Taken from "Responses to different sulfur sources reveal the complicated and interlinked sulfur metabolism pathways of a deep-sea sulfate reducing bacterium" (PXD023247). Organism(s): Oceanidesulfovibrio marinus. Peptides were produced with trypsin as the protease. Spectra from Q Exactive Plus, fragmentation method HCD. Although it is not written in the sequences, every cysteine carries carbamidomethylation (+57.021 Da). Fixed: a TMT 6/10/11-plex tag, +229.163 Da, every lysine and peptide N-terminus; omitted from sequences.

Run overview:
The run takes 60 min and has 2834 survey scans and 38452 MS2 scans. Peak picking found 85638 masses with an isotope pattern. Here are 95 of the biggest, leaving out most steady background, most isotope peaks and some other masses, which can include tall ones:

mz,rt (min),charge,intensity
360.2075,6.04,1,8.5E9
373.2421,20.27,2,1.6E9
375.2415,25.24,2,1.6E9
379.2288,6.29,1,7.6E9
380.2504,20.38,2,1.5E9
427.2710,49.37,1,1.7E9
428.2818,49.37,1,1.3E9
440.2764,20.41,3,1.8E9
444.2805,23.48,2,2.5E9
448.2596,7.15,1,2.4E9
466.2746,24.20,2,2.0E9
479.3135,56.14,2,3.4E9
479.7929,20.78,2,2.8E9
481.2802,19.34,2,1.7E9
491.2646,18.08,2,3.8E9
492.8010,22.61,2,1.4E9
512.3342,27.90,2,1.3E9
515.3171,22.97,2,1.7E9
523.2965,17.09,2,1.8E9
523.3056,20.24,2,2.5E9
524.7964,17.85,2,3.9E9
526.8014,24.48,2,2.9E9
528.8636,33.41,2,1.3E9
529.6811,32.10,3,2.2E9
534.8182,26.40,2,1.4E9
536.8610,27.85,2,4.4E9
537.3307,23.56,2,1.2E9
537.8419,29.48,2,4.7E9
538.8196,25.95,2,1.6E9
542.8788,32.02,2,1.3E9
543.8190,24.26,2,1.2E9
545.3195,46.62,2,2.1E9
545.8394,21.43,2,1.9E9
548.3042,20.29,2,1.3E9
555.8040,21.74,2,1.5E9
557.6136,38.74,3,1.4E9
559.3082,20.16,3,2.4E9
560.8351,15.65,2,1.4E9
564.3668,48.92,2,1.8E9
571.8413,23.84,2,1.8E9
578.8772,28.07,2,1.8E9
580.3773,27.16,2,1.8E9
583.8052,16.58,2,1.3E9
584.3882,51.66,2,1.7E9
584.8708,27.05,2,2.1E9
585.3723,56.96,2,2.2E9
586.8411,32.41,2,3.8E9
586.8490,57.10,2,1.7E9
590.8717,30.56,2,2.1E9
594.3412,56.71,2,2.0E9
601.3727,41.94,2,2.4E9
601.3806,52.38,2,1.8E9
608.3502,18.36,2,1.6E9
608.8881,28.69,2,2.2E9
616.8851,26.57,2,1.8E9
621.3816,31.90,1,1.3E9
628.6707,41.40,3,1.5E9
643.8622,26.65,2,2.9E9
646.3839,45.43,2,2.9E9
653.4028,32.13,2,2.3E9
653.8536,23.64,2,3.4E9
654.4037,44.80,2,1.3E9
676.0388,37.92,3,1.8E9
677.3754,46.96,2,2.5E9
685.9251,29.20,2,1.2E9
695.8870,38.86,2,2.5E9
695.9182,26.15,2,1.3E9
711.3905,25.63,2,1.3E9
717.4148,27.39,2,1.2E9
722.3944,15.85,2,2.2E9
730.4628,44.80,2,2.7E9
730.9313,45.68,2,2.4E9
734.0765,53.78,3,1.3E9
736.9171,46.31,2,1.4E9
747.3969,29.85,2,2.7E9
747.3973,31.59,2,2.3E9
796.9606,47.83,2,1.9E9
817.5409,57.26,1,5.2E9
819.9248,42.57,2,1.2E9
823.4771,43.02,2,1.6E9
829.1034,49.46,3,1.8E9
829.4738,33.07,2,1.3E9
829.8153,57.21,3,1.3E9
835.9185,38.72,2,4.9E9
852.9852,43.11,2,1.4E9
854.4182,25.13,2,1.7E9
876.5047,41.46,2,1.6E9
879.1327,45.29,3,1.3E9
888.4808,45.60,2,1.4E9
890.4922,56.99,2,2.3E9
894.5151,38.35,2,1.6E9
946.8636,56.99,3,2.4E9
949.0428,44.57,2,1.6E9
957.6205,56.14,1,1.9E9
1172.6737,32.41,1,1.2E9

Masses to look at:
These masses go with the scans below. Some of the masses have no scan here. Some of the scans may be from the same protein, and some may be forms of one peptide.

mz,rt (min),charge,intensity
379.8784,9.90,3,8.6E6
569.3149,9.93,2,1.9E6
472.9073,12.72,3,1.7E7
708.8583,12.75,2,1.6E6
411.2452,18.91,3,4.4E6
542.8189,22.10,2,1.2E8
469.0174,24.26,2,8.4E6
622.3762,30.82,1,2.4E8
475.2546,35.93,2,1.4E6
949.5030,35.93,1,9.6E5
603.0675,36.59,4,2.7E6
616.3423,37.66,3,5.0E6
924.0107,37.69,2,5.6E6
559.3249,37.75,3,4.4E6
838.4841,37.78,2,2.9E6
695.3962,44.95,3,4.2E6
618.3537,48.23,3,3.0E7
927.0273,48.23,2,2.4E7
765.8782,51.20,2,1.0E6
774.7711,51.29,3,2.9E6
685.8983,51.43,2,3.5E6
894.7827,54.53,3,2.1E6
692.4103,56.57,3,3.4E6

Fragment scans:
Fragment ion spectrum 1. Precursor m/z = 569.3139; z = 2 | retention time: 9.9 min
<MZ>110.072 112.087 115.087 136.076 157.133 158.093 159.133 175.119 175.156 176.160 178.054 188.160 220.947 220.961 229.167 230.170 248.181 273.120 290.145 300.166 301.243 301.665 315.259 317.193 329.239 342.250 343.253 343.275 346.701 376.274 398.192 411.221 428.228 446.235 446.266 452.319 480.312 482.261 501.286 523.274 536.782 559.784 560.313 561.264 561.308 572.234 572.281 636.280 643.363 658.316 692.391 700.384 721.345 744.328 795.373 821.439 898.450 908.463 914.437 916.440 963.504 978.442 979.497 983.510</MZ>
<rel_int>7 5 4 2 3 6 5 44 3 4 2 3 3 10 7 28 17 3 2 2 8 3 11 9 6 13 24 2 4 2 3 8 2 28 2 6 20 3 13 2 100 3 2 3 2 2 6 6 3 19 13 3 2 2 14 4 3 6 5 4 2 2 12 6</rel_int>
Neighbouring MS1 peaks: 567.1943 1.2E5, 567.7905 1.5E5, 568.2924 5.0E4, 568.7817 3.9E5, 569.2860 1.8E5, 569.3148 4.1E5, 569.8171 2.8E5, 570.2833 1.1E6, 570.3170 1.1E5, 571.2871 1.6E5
Putative peptide: LHPDEAAR
Confidence: 99%
Competing matches: none in contention
From: Molybdopterin oxidoreductase (E8L03_02760, A0ABX6NBE6)
Peak assignments:
175.119	y1+
230.170	tag ion
446.235	y4+
343.253	b1+
480.312	b2+
658.316	y6+
795.373	y7+
692.391	b4+
315.259	a1+
317.193	y3+
411.221	b5++
110.072	immonium H
158.093	y1-NH3+
452.319	a2+
112.087	immonium R-NH3
821.439	b5+
346.701	b4++
398.192	y7++
561.264	y5+
482.261	b7++
560.313	precursor-H2O++
963.504	b7+
428.228	y4-H2O+
300.166	y3-NH3+
Probably co-isolated: VGDAAGM[Oxidation]DR/2 at m/z 568.78, with y2+ 290.145, b3+ 501.286, y6+ 636.280, b5+ 643.363, b6+ 700.384

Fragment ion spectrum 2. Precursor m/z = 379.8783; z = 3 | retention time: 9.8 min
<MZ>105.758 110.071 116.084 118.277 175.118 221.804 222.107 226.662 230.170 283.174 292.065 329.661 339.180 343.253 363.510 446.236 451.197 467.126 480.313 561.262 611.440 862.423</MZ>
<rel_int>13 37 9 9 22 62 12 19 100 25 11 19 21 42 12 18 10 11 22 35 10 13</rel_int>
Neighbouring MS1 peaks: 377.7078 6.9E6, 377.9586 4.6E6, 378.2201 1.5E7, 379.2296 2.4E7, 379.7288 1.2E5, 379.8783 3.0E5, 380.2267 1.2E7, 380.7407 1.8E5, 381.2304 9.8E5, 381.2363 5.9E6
The same neutral mass as scan 1, in a different charge state and at about the same time. Shared peaks include scan 1's b1+, b2+, y1+, y4+ and y5+.
Putative peptide: LHPDEAAR
Confidence: 99%
Competing matches: none in contention
From: Molybdopterin oxidoreductase (E8L03_02760, A0ABX6NBE6)
Peak assignments:
230.170	tag ion
343.253	b1+
110.071	immonium H
561.262	y5+
480.313	b2+
175.118	y1+
329.661	y6++
446.236	y4+

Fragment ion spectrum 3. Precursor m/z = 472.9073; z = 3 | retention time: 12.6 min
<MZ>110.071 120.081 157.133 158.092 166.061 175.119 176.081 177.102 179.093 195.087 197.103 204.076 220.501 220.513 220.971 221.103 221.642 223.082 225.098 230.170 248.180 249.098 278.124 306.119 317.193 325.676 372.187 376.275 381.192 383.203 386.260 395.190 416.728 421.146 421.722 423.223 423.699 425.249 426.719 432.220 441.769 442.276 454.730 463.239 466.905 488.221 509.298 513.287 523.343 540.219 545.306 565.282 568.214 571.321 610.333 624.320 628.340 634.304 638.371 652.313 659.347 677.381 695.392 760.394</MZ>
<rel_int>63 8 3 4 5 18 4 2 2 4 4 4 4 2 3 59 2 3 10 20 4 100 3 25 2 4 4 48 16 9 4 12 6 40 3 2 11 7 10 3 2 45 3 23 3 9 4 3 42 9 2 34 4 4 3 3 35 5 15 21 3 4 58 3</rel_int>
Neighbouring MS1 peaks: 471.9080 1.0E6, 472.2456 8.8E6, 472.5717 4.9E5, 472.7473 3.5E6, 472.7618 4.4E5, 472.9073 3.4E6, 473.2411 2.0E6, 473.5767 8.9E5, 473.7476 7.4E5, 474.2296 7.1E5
Putative peptide: YGDSHGEPGLR
Confidence: 99%
Competing matches: none in contention
From: Pyridoxal phosphate-dependent aminotransferase (DQK91_08475, A0A6P1ZIV0)
Peak assignments:
110.071	immonium H
442.276	y4+
628.340	y6+
565.282	b3+
652.313	b4+
230.170	tag ion
175.119	y1+
395.190	b5++
423.699	b6++
426.719	y8++
383.203	y7++
488.221	b7++
425.249	y4-NH3+
634.304	b4-H2O+
158.092	y1-NH3+
571.321	y5+
624.320	a4+
466.905	precursor-H2O+++
610.333	y6-H2O+
221.642	y4++

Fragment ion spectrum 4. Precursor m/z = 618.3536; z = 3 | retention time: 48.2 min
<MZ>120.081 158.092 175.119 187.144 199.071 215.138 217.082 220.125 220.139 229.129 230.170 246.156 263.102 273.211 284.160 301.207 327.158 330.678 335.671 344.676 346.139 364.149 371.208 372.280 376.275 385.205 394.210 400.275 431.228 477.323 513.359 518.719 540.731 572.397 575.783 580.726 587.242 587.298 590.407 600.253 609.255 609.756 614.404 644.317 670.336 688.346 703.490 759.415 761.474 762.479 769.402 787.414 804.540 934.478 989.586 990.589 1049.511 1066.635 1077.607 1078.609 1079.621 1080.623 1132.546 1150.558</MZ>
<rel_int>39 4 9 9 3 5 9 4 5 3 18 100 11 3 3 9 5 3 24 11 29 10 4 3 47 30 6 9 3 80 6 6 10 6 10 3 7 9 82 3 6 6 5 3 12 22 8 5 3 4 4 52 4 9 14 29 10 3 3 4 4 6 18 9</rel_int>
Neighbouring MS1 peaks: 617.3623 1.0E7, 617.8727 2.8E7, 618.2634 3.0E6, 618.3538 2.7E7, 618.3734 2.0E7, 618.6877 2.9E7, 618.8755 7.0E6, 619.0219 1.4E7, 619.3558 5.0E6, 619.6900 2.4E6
Putative peptide: DNQTVFDTILTK
Confidence: 99%
Competing matches: none in contention
From: DegT/DnrJ/EryC1/StrS family aminotransferase (E8L03_14870, A0ABX6NJ23)
Peak assignments:
590.407	y3+
477.323	y2+
787.414	b5+
376.275	y1+
120.081	immonium F
346.139	FDT-H2O internal
688.346	b4+
230.170	tag ion
1132.546	b8-H2O+
670.336	b4-H2O+
263.102	FD internal
1049.511	b7+
364.149	FDT internal
934.478	b6+
587.298	b3+
217.082	DT internal
187.144	TI-CO internal
1150.558	b8+
703.490	y4+
572.397	y3-H2O+
215.138	TI internal
759.415	a5+
769.402	b5-H2O+
804.540	y5+
199.071	DT-H2O internal
1066.635	y7+
Probably co-isolated: AVLTFLDAR/2 at m/z 617.87, with y1+ 175.119, y2+ 246.156, b2+ 400.275, b3+ 513.359, b4+ 614.404, b5+ 761.474, b7+ 989.586

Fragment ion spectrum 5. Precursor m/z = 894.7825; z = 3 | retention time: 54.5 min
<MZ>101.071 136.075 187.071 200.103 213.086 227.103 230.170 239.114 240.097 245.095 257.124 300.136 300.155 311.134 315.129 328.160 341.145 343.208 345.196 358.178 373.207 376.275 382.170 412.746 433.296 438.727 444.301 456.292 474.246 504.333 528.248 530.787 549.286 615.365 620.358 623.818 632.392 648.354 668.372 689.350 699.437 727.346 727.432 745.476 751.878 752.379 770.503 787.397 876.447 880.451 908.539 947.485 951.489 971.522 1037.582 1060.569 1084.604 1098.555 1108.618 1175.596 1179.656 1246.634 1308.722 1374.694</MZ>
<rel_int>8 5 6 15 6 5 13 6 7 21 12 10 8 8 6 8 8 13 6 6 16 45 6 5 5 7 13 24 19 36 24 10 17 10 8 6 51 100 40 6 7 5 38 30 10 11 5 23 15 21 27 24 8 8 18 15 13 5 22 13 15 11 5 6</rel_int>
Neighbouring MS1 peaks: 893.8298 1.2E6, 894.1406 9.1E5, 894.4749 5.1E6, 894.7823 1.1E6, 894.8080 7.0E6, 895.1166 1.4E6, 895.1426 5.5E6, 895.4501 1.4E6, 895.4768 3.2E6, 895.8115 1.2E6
Putative peptide: LTPWPM[Oxidation]LPENCFAPDPDLPAR
Confidence: 99%
Competing matches: none in contention
From: Pyridoxal phosphate-dependent aminotransferase (DQK91_08475, A0A6P1ZIV0)
Peak assignments:
668.372	y6+
727.432	b4+
456.292	y4+
880.451	y8+
1084.604	b7+
230.170	tag ion
444.301	b2+
343.208	y3+
951.489	y9+
971.522	b6+
699.437	a4+
1098.555	y10+
Probably co-isolated: DGFVPMALDAQQAAEYIQQK/3 at m/z 894.47, with y1+ 376.275, y2+ 504.333, b3+ 549.286, y3+ 632.392, b4+ 648.354, y4+ 745.476, b6+ 876.447, y5+ 908.539, b7+ 947.485, y6+ 1037.582, b8+ 1060.569, y7+ 1108.618, b9+ 1175.596, y8+ 1179.656, b10+ 1246.634, b11+ 1374.694

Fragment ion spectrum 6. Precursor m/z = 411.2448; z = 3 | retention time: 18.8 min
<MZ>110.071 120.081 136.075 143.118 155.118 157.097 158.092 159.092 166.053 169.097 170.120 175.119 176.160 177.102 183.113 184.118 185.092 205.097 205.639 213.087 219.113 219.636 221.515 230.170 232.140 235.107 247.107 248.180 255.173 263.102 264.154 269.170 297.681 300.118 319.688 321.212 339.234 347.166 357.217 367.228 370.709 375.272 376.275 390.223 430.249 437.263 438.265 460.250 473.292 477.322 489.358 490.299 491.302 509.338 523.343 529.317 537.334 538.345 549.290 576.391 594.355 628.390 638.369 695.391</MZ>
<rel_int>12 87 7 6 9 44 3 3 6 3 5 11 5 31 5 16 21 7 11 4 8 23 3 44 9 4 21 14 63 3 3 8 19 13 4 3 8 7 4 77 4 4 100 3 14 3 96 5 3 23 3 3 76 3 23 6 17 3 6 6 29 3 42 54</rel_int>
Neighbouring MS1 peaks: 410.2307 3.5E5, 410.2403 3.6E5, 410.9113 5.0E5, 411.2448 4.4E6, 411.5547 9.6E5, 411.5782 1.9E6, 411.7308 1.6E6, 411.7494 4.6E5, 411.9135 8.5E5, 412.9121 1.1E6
Putative peptide: HAVGFDK
Confidence: 99%
Competing matches: none in contention
From: Molybdopterin oxidoreductase (E8L03_02760, A0ABX6NBE6)
Peak assignments:
376.275	y1+
438.265	b2+
120.081	immonium F
367.228	b1+
491.302	y2+
695.391	y4+
230.170	tag ion
157.097	VG internal
638.369	y3+
177.102	GF-CO internal
594.355	b4+
219.636	b2++
297.681	b4++
537.334	b3+
184.118	b1++
110.071	immonium H
269.170	b3++
339.234	a1+
205.097	GF internal
235.107	FD-CO internal
319.688	y3++
263.102	FD internal
509.338	a3+
473.292	y2-H2O+

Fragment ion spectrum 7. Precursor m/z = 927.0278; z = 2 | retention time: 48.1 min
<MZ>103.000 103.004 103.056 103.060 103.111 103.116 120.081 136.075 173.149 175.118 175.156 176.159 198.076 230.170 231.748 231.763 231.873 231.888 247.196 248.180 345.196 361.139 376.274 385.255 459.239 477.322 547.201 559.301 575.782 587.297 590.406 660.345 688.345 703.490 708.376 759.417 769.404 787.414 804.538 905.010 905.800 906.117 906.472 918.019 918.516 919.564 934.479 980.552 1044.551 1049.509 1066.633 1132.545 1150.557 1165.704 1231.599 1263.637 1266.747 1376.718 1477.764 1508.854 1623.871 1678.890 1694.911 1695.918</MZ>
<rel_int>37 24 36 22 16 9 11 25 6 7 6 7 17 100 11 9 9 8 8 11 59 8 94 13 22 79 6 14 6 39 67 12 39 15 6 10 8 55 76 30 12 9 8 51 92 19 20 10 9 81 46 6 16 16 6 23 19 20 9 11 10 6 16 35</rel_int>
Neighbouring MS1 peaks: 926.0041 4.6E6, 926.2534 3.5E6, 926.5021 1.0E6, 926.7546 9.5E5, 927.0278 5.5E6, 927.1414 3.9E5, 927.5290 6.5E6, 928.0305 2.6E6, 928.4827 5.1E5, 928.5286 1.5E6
Same neutral mass as scan 4, at another charge and at about the same time. Recurring here: scan 4's b7+, b8+, y1+, y2+, y3+, y4+, y5+ and y7+.
Putative peptide: DNQTVFDTILTK
Confidence: 99%
Competing matches: none in contention
From: DegT/DnrJ/EryC1/StrS family aminotransferase (E8L03_14870, A0ABX6NJ23)
Peak assignments:
230.170	tag ion
376.274	y1+
918.516	precursor-NH3++
1049.509	b7+
477.322	y2+
804.538	y5+
590.406	y3+
345.196	b1+
787.414	b5+
918.019	precursor-H2O++
1066.633	y7+
587.297	b3+
688.345	b4+
1263.637	b9+
459.239	b2+
1376.718	b10+
934.479	b6+
919.564	y6+
1266.747	y9+
1165.704	y8+
1150.557	b8+
703.490	y4+
559.301	a3+
660.345	a4+
1508.854	y11+
120.081	immonium F
759.417	a5+
1477.764	b11+
769.404	b5-H2O+
1132.545	b8-H2O+

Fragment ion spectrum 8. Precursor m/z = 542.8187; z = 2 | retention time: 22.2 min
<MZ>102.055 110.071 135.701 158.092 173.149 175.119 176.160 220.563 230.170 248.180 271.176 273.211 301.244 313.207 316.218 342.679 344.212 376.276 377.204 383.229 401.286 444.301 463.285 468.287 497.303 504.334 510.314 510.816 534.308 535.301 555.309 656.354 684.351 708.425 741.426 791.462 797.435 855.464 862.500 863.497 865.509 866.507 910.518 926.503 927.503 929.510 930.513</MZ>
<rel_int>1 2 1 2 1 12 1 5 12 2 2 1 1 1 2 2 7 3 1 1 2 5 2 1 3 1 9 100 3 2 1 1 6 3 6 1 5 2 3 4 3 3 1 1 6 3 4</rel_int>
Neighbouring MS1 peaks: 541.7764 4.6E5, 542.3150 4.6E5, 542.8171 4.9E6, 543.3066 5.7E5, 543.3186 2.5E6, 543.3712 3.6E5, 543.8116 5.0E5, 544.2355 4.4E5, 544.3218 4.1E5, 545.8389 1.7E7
Putative peptide: NPNELIR
Confidence: 80%
Competing matches: none in contention
From: Alkyl hydroperoxide reductase C (E8L03_16885, A0ABX6NP67), if the peptide is right
Peak assignments:
175.119	y1+
230.170	tag ion
344.212	b1+
684.351	b4+
741.426	y6+
797.435	b5+
534.308	precursor-NH3++
401.286	y3+
271.176	y2-NH3+
158.092	y1-NH3+
316.218	a1+
656.354	a4+
555.309	b3+
910.518	b6+
102.055	immonium E

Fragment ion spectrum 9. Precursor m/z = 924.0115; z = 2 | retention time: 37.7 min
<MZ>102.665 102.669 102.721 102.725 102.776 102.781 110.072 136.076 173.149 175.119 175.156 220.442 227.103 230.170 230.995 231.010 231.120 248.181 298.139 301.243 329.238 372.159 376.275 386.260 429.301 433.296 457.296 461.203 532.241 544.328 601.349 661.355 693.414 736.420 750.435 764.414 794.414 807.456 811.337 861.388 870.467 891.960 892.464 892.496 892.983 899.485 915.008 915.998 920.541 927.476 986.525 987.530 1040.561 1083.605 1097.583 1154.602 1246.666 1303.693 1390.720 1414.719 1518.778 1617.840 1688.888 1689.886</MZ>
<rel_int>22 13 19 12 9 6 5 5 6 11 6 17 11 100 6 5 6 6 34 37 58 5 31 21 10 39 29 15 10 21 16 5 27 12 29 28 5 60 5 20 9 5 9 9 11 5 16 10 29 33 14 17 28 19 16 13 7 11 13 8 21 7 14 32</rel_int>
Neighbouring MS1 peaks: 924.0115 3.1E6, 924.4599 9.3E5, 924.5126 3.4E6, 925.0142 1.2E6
Putative peptide: VGASGYYLGGPYGK
Confidence: 99%
Competing matches: none in contention
From: DegT/DnrJ/EryC1/StrS family aminotransferase (E8L03_14870, A0ABX6NJ23)
Peak assignments:
230.170	tag ion
807.456	y6+
329.238	b1+
433.296	y2+
301.243	a1+
927.476	b7+
376.275	y1+
750.435	y5+
457.296	b3+
920.541	y7+
1040.561	b8+
764.414	b6+
693.414	y4+
1518.778	y13+
544.328	b4+
386.260	b2+
1083.605	y8+
1097.583	b9+
915.008	precursor-H2O++
601.349	b5+
1154.602	b10+
1390.720	y11+
736.420	a6+
1303.693	y10+
429.301	a3+
1414.719	b12+
1246.666	y9+
899.485	a7+
136.076	immonium Y

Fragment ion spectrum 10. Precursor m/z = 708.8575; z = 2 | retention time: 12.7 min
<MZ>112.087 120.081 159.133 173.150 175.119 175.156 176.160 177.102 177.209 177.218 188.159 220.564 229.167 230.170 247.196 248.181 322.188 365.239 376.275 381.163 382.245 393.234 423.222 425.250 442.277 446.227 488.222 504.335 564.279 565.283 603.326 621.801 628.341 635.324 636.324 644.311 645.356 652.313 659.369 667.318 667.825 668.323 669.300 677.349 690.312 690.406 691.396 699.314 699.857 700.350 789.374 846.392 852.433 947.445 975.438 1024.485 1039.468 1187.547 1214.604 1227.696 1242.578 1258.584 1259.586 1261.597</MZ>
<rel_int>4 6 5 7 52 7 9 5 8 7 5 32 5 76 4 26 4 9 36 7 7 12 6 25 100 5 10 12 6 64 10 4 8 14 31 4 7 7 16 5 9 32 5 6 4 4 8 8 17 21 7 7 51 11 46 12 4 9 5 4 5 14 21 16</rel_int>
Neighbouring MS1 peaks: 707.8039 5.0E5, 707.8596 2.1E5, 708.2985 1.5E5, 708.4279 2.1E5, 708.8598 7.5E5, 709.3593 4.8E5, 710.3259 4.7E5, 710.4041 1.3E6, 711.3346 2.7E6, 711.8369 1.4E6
The same neutral mass as scan 3, at another charge and at about the same time. The peaks in common include that scan's b3+, b4+, b7++, y1+, y4+ and y6+.
Putative peptide: YGDSHGEPGLR
Confidence: 99%
Competing matches: none in contention
From: Pyridoxal phosphate-dependent aminotransferase (DQK91_08475, A0A6P1ZIV0)
Peak assignments:
442.277	y4+
230.170	tag ion
565.283	b3+
175.119	y1+
852.433	y8+
975.438	b7+
425.250	y4-NH3+
700.350	precursor-NH3++
699.857	precursor-H2O++
393.234	b1+
1024.485	y10+
947.445	a7+
488.222	b7++
365.239	a1+
628.341	y6+
652.313	b4+
789.374	b5+
846.392	b6+
621.801	b10++
112.087	immonium R-NH3

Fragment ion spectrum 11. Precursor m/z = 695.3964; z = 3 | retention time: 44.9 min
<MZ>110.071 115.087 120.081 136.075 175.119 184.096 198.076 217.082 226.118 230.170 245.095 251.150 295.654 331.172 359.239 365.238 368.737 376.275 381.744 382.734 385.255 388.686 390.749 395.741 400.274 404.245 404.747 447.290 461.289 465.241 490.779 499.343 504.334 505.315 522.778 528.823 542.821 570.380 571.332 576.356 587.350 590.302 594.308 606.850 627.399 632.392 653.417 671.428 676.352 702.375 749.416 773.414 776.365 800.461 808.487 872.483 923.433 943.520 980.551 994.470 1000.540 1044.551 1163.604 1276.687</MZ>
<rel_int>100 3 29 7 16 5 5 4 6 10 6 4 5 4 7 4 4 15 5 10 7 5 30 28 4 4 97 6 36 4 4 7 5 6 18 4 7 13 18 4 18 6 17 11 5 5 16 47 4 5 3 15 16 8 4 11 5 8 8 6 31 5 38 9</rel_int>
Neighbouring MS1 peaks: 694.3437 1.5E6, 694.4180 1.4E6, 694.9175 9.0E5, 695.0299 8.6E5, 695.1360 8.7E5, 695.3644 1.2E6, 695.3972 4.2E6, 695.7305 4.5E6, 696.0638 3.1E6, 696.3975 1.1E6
Putative peptide: AVVATHLYGAVADVEALR
Confidence: 99%
Competing matches: none in contention
From: DegT/DnrJ/EryC1/StrS family aminotransferase (E8L03_14870, A0ABX6NJ23)
Peak assignments:
110.071	immonium H
404.747	b6++
671.428	b5+
1163.604	y11+
461.289	b7++
1000.540	y10+
395.741	b6-H2O++
571.332	b9++
587.350	y5+
175.119	y1+
653.417	b5-H2O+
773.414	y7+
570.380	b4+
606.850	b10++
872.483	y8+
230.170	tag ion
1276.687	y12+
943.520	y9+
359.239	y3+
542.821	b8++
136.075	immonium Y
499.343	b3+
702.375	y6+
808.487	b6+
400.274	b2+
251.150	HL internal
749.416	b13++

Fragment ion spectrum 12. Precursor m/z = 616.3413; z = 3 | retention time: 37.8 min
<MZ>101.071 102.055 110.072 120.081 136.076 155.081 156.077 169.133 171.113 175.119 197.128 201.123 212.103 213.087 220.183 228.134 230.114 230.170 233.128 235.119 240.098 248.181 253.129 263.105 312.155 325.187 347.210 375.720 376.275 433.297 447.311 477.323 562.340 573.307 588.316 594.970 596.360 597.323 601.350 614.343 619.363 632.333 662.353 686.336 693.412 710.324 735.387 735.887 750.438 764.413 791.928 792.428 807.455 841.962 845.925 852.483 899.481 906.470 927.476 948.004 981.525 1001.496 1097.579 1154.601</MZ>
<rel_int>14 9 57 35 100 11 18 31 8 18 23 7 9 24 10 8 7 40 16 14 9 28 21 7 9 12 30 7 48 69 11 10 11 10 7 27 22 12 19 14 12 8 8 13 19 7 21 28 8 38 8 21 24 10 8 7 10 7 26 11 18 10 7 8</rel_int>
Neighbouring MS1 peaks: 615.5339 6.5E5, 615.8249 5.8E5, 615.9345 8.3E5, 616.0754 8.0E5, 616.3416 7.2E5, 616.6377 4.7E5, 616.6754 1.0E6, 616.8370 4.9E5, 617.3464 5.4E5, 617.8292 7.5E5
Same neutral mass as scan 9, in a different charge state and at about the same time. Shared peaks include scan 9's b7+, b9+, b10+, y1+, y2+, y4+, y5+ and y6+.
Putative peptide: VGASGYYLGGPYGK
Confidence: 99%
Competing matches: none in contention
From: DegT/DnrJ/EryC1/StrS family aminotransferase (E8L03_14870, A0ABX6NJ23)
Peak assignments:
136.076	immonium Y
433.297	y2+
376.275	y1+
230.170	tag ion
764.413	b6+
347.210	y4++
927.476	b7+
807.455	y6+
596.360	y3+
601.350	b5+
693.412	y4+
325.187	LGGP internal
899.481	a7+
212.103	GGP internal
750.438	y5+
228.134	LGG internal
1154.601	b10+
1097.579	b9+
375.720	y5++

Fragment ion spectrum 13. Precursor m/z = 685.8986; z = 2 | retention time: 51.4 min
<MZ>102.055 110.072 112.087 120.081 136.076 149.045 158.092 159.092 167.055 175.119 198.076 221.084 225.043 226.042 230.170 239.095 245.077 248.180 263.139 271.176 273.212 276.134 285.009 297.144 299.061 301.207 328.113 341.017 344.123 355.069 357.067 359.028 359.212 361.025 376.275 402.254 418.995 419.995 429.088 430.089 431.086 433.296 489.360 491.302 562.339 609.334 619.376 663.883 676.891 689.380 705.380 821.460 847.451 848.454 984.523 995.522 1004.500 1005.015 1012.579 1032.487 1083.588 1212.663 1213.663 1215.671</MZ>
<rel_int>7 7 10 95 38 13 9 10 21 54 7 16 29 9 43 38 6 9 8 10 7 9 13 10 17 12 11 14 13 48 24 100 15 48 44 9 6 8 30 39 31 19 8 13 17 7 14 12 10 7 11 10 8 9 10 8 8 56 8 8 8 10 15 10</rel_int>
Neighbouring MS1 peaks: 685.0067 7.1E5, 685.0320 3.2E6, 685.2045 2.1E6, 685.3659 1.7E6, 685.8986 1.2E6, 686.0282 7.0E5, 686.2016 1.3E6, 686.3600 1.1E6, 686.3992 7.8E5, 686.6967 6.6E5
Putative peptide: ETFLTYVLR
Confidence: 99%
Competing matches: none in contention
From: LysR family transcriptional regulator (DQK91_00480, A0A6P1ZPF6)
Peak assignments:
120.081	immonium F
175.119	y1+
230.170	tag ion
136.076	immonium Y
359.212	b1+
821.460	b5+
676.891	precursor-H2O++
984.523	b6+
271.176	y2-NH3+
112.087	immonium R-NH3
158.092	y1-NH3+
1083.588	b7+
1012.579	y8+
102.055	immonium E

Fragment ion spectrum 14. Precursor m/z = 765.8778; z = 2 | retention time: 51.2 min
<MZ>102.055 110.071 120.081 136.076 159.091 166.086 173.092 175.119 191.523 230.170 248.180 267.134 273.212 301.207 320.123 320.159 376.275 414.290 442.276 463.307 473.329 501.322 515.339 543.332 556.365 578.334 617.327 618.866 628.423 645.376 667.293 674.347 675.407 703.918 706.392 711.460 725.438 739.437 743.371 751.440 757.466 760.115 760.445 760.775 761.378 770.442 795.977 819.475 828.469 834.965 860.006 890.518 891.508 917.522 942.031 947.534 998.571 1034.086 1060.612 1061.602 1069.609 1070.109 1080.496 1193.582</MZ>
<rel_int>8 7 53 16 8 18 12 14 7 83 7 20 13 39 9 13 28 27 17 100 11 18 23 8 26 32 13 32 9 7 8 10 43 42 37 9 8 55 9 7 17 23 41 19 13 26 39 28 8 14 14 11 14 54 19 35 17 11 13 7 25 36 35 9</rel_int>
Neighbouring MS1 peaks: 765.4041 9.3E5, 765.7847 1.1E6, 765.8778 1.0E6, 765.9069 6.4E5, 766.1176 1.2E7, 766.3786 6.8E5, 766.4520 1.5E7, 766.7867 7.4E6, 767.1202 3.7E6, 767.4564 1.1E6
Putative peptide: GQMAGSFGDLATF
Confidence: 90%
Competing matches: none in contention
From: DegT/DnrJ/EryC1/StrS family aminotransferase (E8L03_14870, A0ABX6NJ23)
Peak assignments:
230.170	tag ion
120.081	immonium F
1080.496	b9+
267.134	y2+
166.086	y1+
761.378	b6+
617.327	b4+
320.159	y3-H2O+
674.347	b5+
1193.582	b10+
743.371	b6-H2O+

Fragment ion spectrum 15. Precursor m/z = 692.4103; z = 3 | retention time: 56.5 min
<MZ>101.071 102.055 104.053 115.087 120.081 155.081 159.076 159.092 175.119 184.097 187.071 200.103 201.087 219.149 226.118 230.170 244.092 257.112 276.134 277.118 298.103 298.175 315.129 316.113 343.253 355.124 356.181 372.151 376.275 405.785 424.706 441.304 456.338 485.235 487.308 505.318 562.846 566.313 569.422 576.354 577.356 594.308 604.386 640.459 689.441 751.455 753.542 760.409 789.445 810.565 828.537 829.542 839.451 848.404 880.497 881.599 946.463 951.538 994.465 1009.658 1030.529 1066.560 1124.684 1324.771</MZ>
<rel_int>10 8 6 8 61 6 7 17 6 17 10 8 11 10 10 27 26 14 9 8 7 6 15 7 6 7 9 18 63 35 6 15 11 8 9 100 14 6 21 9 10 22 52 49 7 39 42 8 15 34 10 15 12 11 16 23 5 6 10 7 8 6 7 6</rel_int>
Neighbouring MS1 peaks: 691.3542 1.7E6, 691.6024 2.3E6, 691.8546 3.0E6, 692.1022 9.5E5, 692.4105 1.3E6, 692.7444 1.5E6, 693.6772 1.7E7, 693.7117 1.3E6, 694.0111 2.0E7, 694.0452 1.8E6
Putative peptide: LILALGAQDAEFVEK
Confidence: 99%
Competing matches: none in contention
From: Molybdopterin oxidoreductase (E8L03_02760, A0ABX6NBE6)
Peak assignments:
505.318	y2+
376.275	y1+
120.081	immonium F
604.386	y3+
640.459	b4+
753.542	b5+
751.455	y4+
810.565	b6+
230.170	tag ion
244.092	QD internal
881.599	b7+
569.422	b3+
372.151	GAQD internal
880.497	y5+
315.129	AQD internal
456.338	b2+
201.087	AE internal
101.071	immonium Q
187.071	DA internal
487.308	y2-H2O+
277.118	EF internal
102.055	immonium E
200.103	AQ internal
1124.684	b9+
1009.658	b8+
159.076	DA-CO internal
316.113	DAE internal
298.103	DAE-H2O internal
1324.771	b11+
951.538	y6+
343.253	b1+
1066.560	y7+

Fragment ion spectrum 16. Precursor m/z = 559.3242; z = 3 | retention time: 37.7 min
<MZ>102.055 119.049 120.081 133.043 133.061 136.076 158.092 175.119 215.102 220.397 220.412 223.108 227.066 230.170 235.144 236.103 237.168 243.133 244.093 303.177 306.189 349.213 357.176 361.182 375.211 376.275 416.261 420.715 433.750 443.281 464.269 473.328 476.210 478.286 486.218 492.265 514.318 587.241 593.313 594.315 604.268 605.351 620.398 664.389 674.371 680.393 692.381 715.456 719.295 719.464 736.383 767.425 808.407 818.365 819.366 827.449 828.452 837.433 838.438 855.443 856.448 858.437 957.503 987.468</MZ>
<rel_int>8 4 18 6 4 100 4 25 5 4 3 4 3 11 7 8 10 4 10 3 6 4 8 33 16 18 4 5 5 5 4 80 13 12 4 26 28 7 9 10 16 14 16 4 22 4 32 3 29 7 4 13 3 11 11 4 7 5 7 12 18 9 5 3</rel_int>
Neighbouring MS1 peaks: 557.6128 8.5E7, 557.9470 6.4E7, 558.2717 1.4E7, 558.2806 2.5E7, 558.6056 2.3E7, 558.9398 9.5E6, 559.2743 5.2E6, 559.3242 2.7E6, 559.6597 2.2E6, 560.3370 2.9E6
Putative peptide: AAAAPSCVVFPK
Confidence: 99%
Competing matches: none in contention
From: DegT/DnrJ/EryC1/StrS family aminotransferase (E8L03_14870, A0ABX6NJ23)
Peak assignments:
473.328	y2+
514.318	b4+
120.081	immonium F
376.275	y1+
620.398	y3+
230.170	tag ion
237.168	y2++
858.437	b7+
719.464	y4+
133.043	immonium C(cam)
957.503	b8+
443.281	b3+
680.393	b6-H2O+

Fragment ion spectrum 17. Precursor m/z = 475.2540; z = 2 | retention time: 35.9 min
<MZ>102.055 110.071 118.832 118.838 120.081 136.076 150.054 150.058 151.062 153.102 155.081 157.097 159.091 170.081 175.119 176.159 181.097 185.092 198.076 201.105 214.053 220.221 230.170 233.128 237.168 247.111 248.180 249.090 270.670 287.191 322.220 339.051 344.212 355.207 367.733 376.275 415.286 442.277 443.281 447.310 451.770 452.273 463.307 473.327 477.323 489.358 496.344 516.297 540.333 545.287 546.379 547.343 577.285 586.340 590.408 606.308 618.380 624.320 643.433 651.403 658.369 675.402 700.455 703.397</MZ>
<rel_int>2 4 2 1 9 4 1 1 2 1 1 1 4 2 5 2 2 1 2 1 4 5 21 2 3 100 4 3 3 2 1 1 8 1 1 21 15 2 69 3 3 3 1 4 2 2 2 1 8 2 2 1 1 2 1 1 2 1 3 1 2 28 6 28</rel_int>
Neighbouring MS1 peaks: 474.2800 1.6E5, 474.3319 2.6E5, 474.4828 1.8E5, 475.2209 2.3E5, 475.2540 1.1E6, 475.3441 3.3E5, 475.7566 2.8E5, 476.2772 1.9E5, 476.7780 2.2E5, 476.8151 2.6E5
Putative peptide: GGVPYPM
Confidence: 98%
Competing matches: none in contention
From: Alkyl hydroperoxide reductase C (E8L03_16885, A0ABX6NP67)
Peak assignments:
247.111	y2+
443.281	b3+
675.402	a5+
703.397	b5+
230.170	tag ion
415.286	a3+
540.333	b4+
344.212	b2+
136.076	immonium Y
287.191	b1+
150.058	y1+
157.097	GV internal

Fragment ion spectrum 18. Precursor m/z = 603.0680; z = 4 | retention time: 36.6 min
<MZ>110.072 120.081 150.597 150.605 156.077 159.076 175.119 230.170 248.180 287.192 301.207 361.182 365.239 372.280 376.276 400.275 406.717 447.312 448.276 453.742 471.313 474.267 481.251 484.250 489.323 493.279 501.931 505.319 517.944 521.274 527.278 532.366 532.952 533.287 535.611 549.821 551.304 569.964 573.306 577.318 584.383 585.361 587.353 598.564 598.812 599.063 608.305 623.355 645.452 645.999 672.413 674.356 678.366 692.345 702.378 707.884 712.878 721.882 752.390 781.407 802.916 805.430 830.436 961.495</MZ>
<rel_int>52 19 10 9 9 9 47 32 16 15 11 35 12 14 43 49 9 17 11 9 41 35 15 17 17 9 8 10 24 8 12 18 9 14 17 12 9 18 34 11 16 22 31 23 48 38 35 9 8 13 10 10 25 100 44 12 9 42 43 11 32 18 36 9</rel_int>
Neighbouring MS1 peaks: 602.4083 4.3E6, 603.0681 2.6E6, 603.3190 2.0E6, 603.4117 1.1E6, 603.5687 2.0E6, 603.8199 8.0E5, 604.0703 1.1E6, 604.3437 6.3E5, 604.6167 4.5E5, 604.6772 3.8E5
Putative peptide: none found

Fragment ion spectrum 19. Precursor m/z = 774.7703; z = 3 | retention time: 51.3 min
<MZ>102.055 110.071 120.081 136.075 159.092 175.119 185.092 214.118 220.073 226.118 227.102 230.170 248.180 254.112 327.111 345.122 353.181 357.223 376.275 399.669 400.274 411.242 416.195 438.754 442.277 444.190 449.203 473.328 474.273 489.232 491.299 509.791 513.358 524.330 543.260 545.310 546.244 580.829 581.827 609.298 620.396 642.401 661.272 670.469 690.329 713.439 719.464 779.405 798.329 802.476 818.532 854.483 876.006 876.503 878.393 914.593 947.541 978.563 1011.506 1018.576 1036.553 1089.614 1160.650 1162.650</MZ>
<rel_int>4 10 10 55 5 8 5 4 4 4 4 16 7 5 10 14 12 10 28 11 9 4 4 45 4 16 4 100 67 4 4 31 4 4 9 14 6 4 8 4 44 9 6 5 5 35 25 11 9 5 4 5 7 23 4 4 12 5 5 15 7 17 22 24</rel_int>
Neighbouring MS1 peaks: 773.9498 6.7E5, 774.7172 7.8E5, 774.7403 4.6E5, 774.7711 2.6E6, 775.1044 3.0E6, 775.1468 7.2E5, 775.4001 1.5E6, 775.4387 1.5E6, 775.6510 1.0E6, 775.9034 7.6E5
Compared with scan 16, this peptide measures about 646.34 Da heavier. Shared peaks include that scan's y1+, y2+, y3+ and y4+. Moved by the same mass: that scan's b3+ to 1089.614 (b9+ here), b4+ to 1160.650 (b10+ here).
Putative peptide: AVIEAYAAAAPSCVVFPK
Confidence: 99%
Competing matches: none in contention
From: DegT/DnrJ/EryC1/StrS family aminotransferase (E8L03_14870, A0ABX6NJ23)
Peak assignments:
473.328	y2+
136.075	immonium Y
620.396	y3+
713.439	b5+
376.275	y1+
719.464	y4+
1162.650	y8+
876.503	b6+
1160.650	b10+
1089.614	b9+
444.190	PSCV internal
230.170	tag ion
1018.576	b8+
345.122	PSC internal
947.541	b7+
120.081	immonium F
327.111	PSC-H2O internal
543.260	PSCVV internal
400.274	b2+
642.401	b4+
581.827	y8++
690.329	PSCVVF internal
978.563	y6+
185.092	PS internal
818.532	y5+
214.118	AAA internal
102.055	immonium E
513.358	b3+
Probably co-isolated: GLPELDGLNRPVLFYGETVHDNCPR/4 at m/z 775.15, with y1+ 175.119, y4+ 546.244, y5+ 661.272, y6+ 798.329, b6+ 854.483

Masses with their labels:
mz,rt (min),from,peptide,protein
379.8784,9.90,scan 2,LHPDEAAR,Molybdopterin oxidoreductase (A0ABX6NBE6)
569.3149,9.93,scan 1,LHPDEAAR,Molybdopterin oxidoreductase (A0ABX6NBE6)
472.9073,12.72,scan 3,YGDSHGEPGLR,Pyridoxal phosphate-dependent aminotransferase (A0A6P1ZIV0)
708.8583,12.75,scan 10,YGDSHGEPGLR,Pyridoxal phosphate-dependent aminotransferase (A0A6P1ZIV0)
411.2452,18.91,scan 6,HAVGFDK,Molybdopterin oxidoreductase (A0ABX6NBE6)
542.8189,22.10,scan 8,NPNELIR (uncertain),"Alkyl hydroperoxide reductase C (A0ABX6NP67), if the peptide is right"
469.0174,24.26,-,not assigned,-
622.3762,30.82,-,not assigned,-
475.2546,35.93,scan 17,GGVPYPM,Alkyl hydroperoxide reductase C (A0ABX6NP67)
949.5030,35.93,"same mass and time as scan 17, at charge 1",GGVPYPM,Alkyl hydroperoxide reductase C (A0ABX6NP67)
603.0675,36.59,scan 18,not assigned,-
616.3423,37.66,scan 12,VGASGYYLGGPYGK,DegT/DnrJ/EryC1/StrS family aminotransferase (A0ABX6NJ23)
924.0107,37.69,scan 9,VGASGYYLGGPYGK,DegT/DnrJ/EryC1/StrS family aminotransferase (A0ABX6NJ23)
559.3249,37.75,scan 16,AAAAPSCVVFPK,DegT/DnrJ/EryC1/StrS family aminotransferase (A0ABX6NJ23)
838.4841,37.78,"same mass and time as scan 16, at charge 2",AAAAPSCVVFPK,DegT/DnrJ/EryC1/StrS family aminotransferase (A0ABX6NJ23)
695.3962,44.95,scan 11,AVVATHLYGAVADVEALR,DegT/DnrJ/EryC1/StrS family aminotransferase (A0ABX6NJ23)
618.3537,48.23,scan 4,DNQTVFDTILTK,DegT/DnrJ/EryC1/StrS family aminotransferase (A0ABX6NJ23)
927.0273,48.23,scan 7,DNQTVFDTILTK,DegT/DnrJ/EryC1/StrS family aminotransferase (A0ABX6NJ23)
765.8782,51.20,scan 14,GQMAGSFGDLATF,DegT/DnrJ/EryC1/StrS family aminotransferase (A0ABX6NJ23)
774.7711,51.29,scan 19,AVIEAYAAAAPSCVVFPK,DegT/DnrJ/EryC1/StrS family aminotransferase (A0ABX6NJ23)
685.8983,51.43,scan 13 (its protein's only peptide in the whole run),ETFLTYVLR,LysR family transcriptional regulator (A0A6P1ZPF6) (rests on one peptide)
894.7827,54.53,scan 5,LTPWPM[Oxidation]LPENCFAPDPDLPAR,Pyridoxal phosphate-dependent aminotransferase (A0A6P1ZIV0)
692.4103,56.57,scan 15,LILALGAQDAEFVEK,Molybdopterin oxidoreductase (A0ABX6NBE6)

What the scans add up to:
- Scans 1, 2, 6 and 15: 3 peptides of Molybdopterin oxidoreductase (E8L03_02760, A0ABX6NBE6). These scans cover residues 228-249 and 567-574 of its 901 residues.
- Scans 3, 5 and 10: 2 peptides of Pyridoxal phosphate-dependent aminotransferase (DQK91_08475, A0A6P1ZIV0). These scans cover residues 54-64 and 124-144 of its 381 residues.
- Scans 4, 7, 9, 11, 12, 14, 16 and 19: 6 peptides of DegT/DnrJ/EryC1/StrS family aminotransferase (E8L03_14870, A0ABX6NJ23). These scans cover residues 15-40, 128-145, 172-184 and 260-277 of its 369 residues.